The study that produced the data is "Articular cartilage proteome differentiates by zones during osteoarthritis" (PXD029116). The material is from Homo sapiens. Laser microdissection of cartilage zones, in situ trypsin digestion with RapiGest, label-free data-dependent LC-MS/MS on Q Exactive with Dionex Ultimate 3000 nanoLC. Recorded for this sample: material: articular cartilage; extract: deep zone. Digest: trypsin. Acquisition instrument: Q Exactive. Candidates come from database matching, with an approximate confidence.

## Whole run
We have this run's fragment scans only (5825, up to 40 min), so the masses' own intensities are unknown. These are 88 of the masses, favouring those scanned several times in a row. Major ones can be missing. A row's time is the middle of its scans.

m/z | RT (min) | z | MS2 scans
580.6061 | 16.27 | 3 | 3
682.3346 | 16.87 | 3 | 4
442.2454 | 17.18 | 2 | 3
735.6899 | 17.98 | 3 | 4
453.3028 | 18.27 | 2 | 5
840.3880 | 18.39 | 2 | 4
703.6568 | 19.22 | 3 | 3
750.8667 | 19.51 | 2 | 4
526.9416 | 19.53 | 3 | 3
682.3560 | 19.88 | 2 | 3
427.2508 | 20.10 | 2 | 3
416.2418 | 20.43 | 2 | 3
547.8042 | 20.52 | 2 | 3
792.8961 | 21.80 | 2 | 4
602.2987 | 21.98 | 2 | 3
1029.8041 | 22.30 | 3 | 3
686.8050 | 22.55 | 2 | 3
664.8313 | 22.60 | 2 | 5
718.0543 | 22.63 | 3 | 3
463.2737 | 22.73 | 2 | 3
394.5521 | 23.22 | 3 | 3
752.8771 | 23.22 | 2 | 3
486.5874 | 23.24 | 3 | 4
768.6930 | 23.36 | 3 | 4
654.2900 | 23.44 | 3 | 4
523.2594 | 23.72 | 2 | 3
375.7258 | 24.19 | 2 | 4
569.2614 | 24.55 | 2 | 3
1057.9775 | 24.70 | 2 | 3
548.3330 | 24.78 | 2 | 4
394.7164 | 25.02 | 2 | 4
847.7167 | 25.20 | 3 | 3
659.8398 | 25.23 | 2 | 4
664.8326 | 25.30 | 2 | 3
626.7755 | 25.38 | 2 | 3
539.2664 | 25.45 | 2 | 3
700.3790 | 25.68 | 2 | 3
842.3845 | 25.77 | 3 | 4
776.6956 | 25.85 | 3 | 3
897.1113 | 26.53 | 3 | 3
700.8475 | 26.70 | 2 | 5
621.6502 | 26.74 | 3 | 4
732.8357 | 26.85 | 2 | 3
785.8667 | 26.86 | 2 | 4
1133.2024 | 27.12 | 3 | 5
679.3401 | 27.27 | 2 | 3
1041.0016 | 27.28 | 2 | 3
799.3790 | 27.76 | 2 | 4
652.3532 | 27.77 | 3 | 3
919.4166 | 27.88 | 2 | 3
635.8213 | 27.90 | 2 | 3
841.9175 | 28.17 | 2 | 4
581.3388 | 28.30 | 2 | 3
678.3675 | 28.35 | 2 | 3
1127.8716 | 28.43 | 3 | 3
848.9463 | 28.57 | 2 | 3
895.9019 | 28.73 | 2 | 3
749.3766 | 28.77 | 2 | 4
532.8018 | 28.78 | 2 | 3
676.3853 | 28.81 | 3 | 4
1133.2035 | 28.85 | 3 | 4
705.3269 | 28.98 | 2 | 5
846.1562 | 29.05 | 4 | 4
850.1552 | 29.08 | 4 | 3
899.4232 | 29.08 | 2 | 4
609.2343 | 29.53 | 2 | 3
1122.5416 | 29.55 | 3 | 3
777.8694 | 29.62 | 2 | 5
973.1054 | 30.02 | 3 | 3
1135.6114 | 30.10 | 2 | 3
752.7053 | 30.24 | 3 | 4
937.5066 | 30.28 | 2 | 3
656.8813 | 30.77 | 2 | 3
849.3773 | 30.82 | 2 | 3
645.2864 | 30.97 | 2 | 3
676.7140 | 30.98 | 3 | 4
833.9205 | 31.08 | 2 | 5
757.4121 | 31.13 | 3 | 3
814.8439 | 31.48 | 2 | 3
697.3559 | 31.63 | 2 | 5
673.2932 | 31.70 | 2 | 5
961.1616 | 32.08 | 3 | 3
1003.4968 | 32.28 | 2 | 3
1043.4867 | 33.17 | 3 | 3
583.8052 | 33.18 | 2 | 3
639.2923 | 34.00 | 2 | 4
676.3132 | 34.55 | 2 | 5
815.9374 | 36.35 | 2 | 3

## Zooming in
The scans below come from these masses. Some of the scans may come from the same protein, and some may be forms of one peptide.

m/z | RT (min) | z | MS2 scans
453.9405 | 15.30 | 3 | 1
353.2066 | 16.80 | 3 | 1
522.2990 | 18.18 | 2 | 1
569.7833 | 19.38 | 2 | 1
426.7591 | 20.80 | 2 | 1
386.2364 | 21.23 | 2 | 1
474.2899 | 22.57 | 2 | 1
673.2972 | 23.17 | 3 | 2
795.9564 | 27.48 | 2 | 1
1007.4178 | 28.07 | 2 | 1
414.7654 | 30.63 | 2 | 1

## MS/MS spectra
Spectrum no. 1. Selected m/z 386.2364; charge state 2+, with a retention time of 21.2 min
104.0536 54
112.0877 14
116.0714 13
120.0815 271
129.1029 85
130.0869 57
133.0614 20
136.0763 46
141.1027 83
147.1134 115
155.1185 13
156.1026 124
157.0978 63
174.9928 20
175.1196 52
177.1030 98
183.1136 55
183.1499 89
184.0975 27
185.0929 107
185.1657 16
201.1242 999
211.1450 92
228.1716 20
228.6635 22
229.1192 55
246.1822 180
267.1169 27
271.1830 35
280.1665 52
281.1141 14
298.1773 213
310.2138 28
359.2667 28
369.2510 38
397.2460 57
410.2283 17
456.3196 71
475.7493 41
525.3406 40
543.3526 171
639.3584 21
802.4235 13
Candidate sequences:
* DISPIVK 99%
Peak annotations:
m/z 129.1029: y1-H2O
m/z 130.0869: y1-NH3
m/z 147.1134: y1
m/z 157.0978: internal SP-CO
m/z 183.1499: internal PI-CO
m/z 185.0929: internal SP
m/z 201.1242: a2
m/z 211.1450: internal PI
m/z 228.1716: y2-H2O
m/z 228.6635: y4^2
m/z 229.1192: b2
m/z 246.1822: y2
m/z 280.1665: internal ISP-H2O
m/z 298.1773: internal ISP
m/z 310.2138: internal PIV
m/z 359.2667: y3
m/z 397.2460: internal SPIV
m/z 456.3196: y4
m/z 525.3406: y5-H2O
m/z 543.3526: y5

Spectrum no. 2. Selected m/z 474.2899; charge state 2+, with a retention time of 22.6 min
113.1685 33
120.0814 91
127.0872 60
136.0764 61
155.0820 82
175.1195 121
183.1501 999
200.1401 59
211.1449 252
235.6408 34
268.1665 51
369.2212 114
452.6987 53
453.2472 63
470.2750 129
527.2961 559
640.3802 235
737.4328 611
Candidate sequences:
* PLPLGPPTR 99%
Peak annotations:
m/z 127.0872: internal GP-CO
m/z 155.0820: internal GP
m/z 175.1195: y1
m/z 183.1501: a2
m/z 211.1449: b2
m/z 235.6408: y4^2
m/z 268.1665: internal PLG
m/z 369.2212: y7^2
m/z 453.2472: y4-NH3
m/z 470.2750: y4
m/z 527.2961: y5
m/z 640.3802: y6
m/z 737.4328: y7

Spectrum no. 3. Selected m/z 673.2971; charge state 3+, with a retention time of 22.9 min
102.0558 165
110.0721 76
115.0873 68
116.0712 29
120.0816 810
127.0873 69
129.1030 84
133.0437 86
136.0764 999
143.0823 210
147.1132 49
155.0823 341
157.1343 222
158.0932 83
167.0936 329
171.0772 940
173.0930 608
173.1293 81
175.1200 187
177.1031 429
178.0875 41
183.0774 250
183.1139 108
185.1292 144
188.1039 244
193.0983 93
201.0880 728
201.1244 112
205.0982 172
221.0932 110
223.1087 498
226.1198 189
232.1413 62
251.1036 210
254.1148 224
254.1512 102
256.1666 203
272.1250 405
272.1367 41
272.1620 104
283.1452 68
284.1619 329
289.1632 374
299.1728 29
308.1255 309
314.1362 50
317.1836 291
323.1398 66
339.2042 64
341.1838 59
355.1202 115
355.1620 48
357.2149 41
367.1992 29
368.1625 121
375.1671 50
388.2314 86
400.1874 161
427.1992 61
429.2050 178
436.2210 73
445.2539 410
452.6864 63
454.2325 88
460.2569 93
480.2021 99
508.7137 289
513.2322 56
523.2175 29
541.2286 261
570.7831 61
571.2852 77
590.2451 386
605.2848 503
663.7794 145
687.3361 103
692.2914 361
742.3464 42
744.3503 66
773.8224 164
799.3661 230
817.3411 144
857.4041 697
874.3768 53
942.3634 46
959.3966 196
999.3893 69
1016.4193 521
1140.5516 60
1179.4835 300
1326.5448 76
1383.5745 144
Candidate sequences:
* EAALSYGFYGC[Carbamidomethyl]H[Carbamidomethyl]C[Carbamidomethyl]GVGGR 90%
Peak annotations:
m/z 102.0558: a1
m/z 110.0721: immonium H
m/z 115.0873: internal AA-CO
m/z 120.0816: immonium F
m/z 133.0437: immonium C(cam)
m/z 136.0764: immonium Y
m/z 143.0823: internal AA
m/z 157.1343: internal AL-CO
m/z 158.0932: y1-NH3
m/z 173.0930: a2
m/z 173.1293: internal LS-CO
m/z 175.1200: y1
m/z 177.1031: internal GF-CO
m/z 183.0774: b2-H2O
m/z 183.1139: internal LS-H2O
m/z 185.1292: internal AL
m/z 193.0983: internal YG-CO
m/z 201.0880: b2
m/z 201.1244: internal LS
m/z 205.0982: internal GF
m/z 221.0932: internal YG
m/z 223.1087: internal SY-CO
m/z 232.1413: y2
m/z 251.1036: internal SY
m/z 254.1148: b3-H2O
m/z 254.1512: internal ALS-H2O
m/z 256.1666: internal AAL
m/z 272.1250: b3
m/z 272.1367: y3-NH3
m/z 272.1620: internal ALS
m/z 289.1632: y3
m/z 308.1255: internal SYG
m/z 355.1202: internal C[Carbamidomethyl]H[Carbamidomethyl]
m/z 367.1992: b4-H2O
m/z 368.1625: internal YGF
m/z 388.2314: y4
m/z 400.1874: y7^2
m/z 445.2539: y5
m/z 454.2325: b5-H2O
m/z 480.2021: y8^2
m/z 508.7137: y9^2
m/z 590.2451: y10^2
m/z 605.2848: y6
m/z 663.7794: y11^2
m/z 692.2914: y12^2
m/z 773.8224: y13^2
m/z 799.3661: y7
m/z 817.3411: y14^2
m/z 942.3634: y8-NH3
m/z 959.3966: y8
m/z 999.3893: y9-NH3
m/z 1016.4193: y9
m/z 1179.4835: y10
m/z 1326.5448: y11
m/z 1383.5745: y12

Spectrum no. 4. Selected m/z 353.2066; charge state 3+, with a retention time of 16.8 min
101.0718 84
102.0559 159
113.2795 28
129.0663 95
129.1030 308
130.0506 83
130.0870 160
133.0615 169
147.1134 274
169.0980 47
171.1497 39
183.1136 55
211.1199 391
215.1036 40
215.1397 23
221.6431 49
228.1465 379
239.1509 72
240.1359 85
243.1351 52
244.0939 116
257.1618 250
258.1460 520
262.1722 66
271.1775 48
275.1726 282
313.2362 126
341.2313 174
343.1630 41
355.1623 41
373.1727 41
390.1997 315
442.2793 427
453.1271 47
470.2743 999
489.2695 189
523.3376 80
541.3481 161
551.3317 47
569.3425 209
Candidate sequences:
* ARLEVVDQK 99%
Peak annotations:
m/z 101.0718: immonium Q
m/z 102.0559: immonium E
m/z 129.1030: y1-H2O
m/z 130.0870: y1-NH3
m/z 147.1134: y1
m/z 211.1199: b2-NH3
m/z 215.1036: internal VD
m/z 215.1397: internal LE-CO
m/z 228.1465: b2
m/z 243.1351: internal LE
m/z 244.0939: internal DQ
m/z 257.1618: y2-H2O
m/z 258.1460: y2-NH3
m/z 275.1726: y2
m/z 313.2362: a3
m/z 341.2313: b3
m/z 343.1630: internal VDQ
m/z 373.1727: y3-NH3
m/z 390.1997: y3
m/z 442.2793: a4
m/z 470.2743: b4
m/z 489.2695: y4
m/z 541.3481: a5
m/z 551.3317: b5-H2O
m/z 569.3425: b5

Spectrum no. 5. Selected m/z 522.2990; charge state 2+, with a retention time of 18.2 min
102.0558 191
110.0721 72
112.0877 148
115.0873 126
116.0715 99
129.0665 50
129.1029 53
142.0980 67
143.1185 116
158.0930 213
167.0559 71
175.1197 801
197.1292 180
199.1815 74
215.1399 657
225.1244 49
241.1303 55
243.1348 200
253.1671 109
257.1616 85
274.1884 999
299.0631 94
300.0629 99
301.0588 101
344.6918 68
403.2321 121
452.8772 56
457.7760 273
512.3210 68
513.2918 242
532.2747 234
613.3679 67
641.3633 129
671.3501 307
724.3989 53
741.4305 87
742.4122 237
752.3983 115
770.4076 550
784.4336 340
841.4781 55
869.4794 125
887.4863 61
Candidate sequences:
* RLELEQ[Deamidated]VR 99%
Peak annotations:
m/z 102.0558: immonium E
m/z 112.0877: immonium R-NH3
m/z 158.0930: y1-NH3
m/z 175.1197: y1
m/z 215.1399: internal LE-CO
m/z 225.1244: internal LE-H2O
m/z 243.1348: internal LE
m/z 253.1671: b2-NH3
m/z 257.1616: y2-NH3
m/z 274.1884: y2
m/z 403.2321: y3
m/z 512.3210: b4
m/z 513.2918: precursor-H2O^2
m/z 532.2747: y4
m/z 613.3679: a5
m/z 641.3633: b5
m/z 742.4122: a6
m/z 752.3983: b6-H2O
m/z 770.4076: b6
m/z 841.4781: a7
m/z 869.4794: b7
m/z 887.4863: y7

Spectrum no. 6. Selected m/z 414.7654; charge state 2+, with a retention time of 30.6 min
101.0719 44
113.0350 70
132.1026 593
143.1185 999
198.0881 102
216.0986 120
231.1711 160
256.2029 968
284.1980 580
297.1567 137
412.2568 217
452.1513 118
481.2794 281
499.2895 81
Candidate sequences:
* [Carbamidomethyl]-LLQSVVI 75%
* anything else 25%
Peak annotations:
m/z 101.0719: immonium Q
m/z 132.1026: y1
m/z 143.1185: a1
m/z 198.0881: internal QS-H2O
m/z 216.0986: internal QS
m/z 231.1711: y2
m/z 256.2029: a2
m/z 284.1980: b2
m/z 412.2568: b3
m/z 481.2794: b4-H2O
m/z 499.2895: b4

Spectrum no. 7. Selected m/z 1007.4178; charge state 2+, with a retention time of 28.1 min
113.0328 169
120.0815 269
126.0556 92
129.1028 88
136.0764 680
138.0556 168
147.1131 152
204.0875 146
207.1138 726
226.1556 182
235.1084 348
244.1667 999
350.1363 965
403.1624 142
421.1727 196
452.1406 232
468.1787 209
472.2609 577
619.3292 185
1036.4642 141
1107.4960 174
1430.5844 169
Candidate sequences:
* SFDAYYC[Carbamidomethyl]AGAC[Carbamidomethyl]EFPMPK 99%
Peak annotations:
m/z 120.0815: immonium F
m/z 129.1028: y1-H2O
m/z 136.0764: immonium Y
m/z 147.1131: y1
m/z 207.1138: a2
m/z 226.1556: y2-H2O
m/z 235.1084: b2
m/z 244.1667: y2
m/z 350.1363: b3
m/z 403.1624: b4-H2O
m/z 421.1727: b4
m/z 472.2609: y4
m/z 619.3292: y5
m/z 1036.4642: y9
m/z 1107.4960: y10
m/z 1430.5844: y12

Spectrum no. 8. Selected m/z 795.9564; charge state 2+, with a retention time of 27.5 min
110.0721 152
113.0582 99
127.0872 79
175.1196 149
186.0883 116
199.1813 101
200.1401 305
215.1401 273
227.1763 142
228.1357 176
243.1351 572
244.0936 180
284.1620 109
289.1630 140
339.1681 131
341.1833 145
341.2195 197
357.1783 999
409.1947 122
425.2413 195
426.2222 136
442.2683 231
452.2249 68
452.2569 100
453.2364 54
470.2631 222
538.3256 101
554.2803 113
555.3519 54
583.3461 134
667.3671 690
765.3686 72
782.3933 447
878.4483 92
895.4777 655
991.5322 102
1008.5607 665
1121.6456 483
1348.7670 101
Candidate sequences:
* LENLLLLDLQHNR 99%
Peak annotations:
m/z 110.0721: immonium H
m/z 175.1196: y1
m/z 199.1813: internal LL-CO
m/z 200.1401: internal NL-CO
m/z 215.1401: a2
m/z 227.1763: internal LL
m/z 228.1357: internal NL
m/z 243.1351: b2
m/z 244.0936: internal EN
m/z 289.1630: y2
m/z 339.1681: b3-H2O
m/z 341.2195: internal NLL
m/z 357.1783: b3
m/z 409.1947: y3-NH3
m/z 426.2222: y3
m/z 442.2683: a4
m/z 452.2569: b4-H2O
m/z 453.2364: b4-NH3
m/z 470.2631: b4
m/z 554.2803: y4
m/z 555.3519: a5
m/z 583.3461: b5
m/z 667.3671: y5
m/z 765.3686: y6-NH3
m/z 782.3933: y6
m/z 878.4483: y7-NH3
m/z 895.4777: y7
m/z 991.5322: y8-NH3
m/z 1008.5607: y8
m/z 1121.6456: y9
m/z 1348.7670: y11

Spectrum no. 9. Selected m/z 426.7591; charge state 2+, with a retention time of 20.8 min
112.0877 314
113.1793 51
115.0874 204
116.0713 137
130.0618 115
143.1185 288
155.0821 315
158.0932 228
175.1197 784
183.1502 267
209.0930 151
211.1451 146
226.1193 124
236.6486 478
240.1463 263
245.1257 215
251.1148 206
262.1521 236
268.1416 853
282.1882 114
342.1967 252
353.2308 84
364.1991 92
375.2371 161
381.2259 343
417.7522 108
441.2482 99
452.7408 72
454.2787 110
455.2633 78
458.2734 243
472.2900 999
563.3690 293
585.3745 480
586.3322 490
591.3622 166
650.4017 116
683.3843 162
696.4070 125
Candidate sequences:
* [Gln->pyro-Glu]-QRIPLSR 65%
* [Gln->pyro-Glu]-QRPILSR 10%
* anything else 25%
Peak annotations for the first candidate:
m/z 112.0877: immonium R-NH3
m/z 158.0932: y1-NH3
m/z 175.1197: y1
m/z 183.1502: internal IP-CO
m/z 211.1451: internal IP
m/z 236.6486: y4^2
m/z 240.1463: a2
m/z 245.1257: y2-NH3
m/z 251.1148: b2-NH3
m/z 262.1521: y2
m/z 268.1416: b2
m/z 353.2308: a3
m/z 364.1991: b3-NH3
m/z 375.2371: y3
m/z 381.2259: b3
m/z 417.7522: precursor-H2O^2
m/z 454.2787: y4-H2O
m/z 455.2633: y4-NH3
m/z 472.2900: y4
m/z 563.3690: a5
m/z 585.3745: y5
m/z 591.3622: b5

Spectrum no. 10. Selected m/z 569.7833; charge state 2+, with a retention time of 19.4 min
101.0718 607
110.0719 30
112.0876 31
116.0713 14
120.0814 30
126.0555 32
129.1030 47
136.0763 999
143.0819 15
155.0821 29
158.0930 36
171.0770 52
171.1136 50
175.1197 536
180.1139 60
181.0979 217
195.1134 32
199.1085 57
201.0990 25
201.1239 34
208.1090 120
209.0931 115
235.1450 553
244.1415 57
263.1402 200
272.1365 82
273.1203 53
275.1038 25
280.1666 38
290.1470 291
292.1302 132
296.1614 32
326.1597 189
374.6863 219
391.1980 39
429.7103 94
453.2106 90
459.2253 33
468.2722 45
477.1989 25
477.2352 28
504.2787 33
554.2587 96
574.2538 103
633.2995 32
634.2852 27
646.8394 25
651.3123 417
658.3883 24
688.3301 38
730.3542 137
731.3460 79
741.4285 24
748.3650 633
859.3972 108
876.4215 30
Candidate sequences:
* VYQPPTYN[Deamidated]R 99%
Peak annotations:
m/z 101.0718: immonium Q
m/z 112.0876: immonium R-NH3
m/z 136.0763: immonium Y
m/z 158.0930: y1-NH3
m/z 171.1136: internal PT-CO
m/z 175.1197: y1
m/z 181.0979: internal PT-H2O
m/z 195.1134: internal PP
m/z 199.1085: internal PT
m/z 235.1450: a2
m/z 263.1402: b2
m/z 272.1365: y2-H2O
m/z 273.1203: y2-NH3
m/z 290.1470: y2
m/z 292.1302: internal YQ
m/z 296.1614: internal PPT
m/z 326.1597: y5^2
m/z 374.6863: y6^2
m/z 391.1980: b3
m/z 429.7103: y7-H2O^2
m/z 453.2106: y3
m/z 459.2253: internal PPTY
m/z 477.1989: internal PTYN[Deamidated]
m/z 554.2587: y4
m/z 574.2538: internal PPTYN[Deamidated]
m/z 633.2995: y5-H2O
m/z 634.2852: y5-NH3
m/z 651.3123: y5
m/z 730.3542: y6-H2O
m/z 748.3650: y6
m/z 859.3972: y7-NH3
m/z 876.4215: y7

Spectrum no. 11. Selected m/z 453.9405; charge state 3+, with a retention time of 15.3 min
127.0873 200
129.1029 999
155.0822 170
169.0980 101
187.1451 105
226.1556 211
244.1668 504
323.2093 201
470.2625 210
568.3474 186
Candidate sequences: no reliable match

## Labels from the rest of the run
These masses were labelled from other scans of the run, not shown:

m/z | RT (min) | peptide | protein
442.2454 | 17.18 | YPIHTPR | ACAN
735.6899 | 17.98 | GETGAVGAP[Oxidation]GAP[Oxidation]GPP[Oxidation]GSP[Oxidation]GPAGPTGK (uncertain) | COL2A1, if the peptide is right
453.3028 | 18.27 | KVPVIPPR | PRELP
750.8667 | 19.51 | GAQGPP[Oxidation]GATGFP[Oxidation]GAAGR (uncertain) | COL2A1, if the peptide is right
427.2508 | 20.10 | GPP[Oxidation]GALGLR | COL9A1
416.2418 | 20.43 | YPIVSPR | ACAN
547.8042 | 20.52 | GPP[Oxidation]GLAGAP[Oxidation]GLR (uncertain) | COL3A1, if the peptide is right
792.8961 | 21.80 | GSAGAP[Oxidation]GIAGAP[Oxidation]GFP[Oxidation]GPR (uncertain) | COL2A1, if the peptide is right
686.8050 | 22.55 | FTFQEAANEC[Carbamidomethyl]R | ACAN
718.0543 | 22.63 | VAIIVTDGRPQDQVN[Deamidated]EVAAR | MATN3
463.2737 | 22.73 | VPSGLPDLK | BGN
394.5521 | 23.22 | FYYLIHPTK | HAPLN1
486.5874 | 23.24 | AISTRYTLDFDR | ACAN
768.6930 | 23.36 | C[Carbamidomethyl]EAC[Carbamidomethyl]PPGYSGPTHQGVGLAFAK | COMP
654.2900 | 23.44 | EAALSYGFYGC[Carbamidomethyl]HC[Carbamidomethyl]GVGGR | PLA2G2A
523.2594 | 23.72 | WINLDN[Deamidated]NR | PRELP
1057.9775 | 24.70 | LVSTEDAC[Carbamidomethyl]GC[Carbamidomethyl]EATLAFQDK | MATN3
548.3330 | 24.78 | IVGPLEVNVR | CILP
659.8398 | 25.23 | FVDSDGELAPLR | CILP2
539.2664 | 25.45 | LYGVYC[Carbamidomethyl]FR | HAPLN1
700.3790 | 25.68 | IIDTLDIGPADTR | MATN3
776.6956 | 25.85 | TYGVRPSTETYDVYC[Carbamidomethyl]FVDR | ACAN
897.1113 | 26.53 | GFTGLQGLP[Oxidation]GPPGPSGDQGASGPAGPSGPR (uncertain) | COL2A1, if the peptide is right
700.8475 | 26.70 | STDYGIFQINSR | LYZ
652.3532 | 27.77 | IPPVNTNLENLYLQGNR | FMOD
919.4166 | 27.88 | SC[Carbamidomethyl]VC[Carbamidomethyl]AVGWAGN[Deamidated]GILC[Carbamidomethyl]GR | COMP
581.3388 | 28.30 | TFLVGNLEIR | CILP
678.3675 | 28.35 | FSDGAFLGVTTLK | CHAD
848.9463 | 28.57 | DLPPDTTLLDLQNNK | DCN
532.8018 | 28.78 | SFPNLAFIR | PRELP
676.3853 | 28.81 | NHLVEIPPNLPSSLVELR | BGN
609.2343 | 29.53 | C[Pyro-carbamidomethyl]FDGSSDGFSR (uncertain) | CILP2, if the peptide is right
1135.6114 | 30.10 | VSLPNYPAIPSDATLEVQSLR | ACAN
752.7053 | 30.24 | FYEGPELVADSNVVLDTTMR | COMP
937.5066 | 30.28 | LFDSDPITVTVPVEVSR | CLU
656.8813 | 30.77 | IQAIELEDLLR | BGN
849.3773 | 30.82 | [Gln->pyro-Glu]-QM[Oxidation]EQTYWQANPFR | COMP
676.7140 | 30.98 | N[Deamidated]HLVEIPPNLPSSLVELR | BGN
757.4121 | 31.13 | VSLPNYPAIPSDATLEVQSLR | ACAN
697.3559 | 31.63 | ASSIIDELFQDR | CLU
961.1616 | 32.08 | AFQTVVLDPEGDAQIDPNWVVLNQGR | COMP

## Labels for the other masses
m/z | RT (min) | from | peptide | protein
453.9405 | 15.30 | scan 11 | not assigned | -
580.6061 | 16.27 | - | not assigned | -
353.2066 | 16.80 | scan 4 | ARLEVVDQK | GDF10
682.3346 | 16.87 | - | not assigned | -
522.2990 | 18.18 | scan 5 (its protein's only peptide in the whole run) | RLELEQ[Deamidated]VR | RIN1 (rests on one peptide)
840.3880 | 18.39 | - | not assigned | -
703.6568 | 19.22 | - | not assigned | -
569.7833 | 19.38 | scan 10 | VYQPPTYN[Deamidated]R | ANGPTL2
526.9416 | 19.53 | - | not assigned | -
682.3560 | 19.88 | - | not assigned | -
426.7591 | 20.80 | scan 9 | [Gln->pyro-Glu]-QRIPLSR (uncertain) | -
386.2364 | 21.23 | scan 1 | DISPIVK | GDF10
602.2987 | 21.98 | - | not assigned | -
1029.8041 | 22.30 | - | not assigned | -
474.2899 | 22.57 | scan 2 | PLPLGPPTR | GDF10
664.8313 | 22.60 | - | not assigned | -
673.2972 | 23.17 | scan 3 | EAALSYGFYGC[Carbamidomethyl]H[Carbamidomethyl]C[Carbamidomethyl]GVGGR | PLA2G2A
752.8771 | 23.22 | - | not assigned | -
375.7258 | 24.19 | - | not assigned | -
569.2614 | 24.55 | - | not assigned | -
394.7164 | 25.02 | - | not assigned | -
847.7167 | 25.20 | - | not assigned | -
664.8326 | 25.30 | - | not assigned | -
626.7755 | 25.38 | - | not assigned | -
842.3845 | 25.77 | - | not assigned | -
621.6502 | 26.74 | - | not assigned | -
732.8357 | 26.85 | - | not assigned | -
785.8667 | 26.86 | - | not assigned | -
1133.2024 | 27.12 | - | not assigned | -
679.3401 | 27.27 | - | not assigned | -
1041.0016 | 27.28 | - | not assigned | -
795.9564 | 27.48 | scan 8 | LENLLLLDLQHNR | PRELP
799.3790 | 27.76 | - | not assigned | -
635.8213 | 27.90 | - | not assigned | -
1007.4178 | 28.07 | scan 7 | SFDAYYC[Carbamidomethyl]AGAC[Carbamidomethyl]EFPMPK | GDF10
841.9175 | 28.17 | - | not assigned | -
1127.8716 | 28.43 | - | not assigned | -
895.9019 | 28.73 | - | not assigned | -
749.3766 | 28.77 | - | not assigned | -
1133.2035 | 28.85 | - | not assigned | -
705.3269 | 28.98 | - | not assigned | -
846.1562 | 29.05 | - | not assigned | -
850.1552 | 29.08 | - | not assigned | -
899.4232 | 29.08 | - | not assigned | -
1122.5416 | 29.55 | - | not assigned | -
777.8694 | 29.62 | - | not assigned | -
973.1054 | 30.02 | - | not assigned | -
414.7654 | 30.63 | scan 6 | [Carbamidomethyl]-LLQSVVI (uncertain) | PRELP, if the peptide is right
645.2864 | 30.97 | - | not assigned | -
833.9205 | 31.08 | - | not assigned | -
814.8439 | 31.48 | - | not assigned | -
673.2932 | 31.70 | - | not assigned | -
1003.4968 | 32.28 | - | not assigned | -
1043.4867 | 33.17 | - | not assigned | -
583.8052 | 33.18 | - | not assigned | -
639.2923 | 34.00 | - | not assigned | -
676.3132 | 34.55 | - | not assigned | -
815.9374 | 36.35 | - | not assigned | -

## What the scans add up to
- Scans 1, 2, 4 and 7: 4 peptides of Growth/differentiation factor 10 (GDF10, P55107). These scans cover residues 104-112, 161-169, 205-211 and 399-415 of its 478 residues.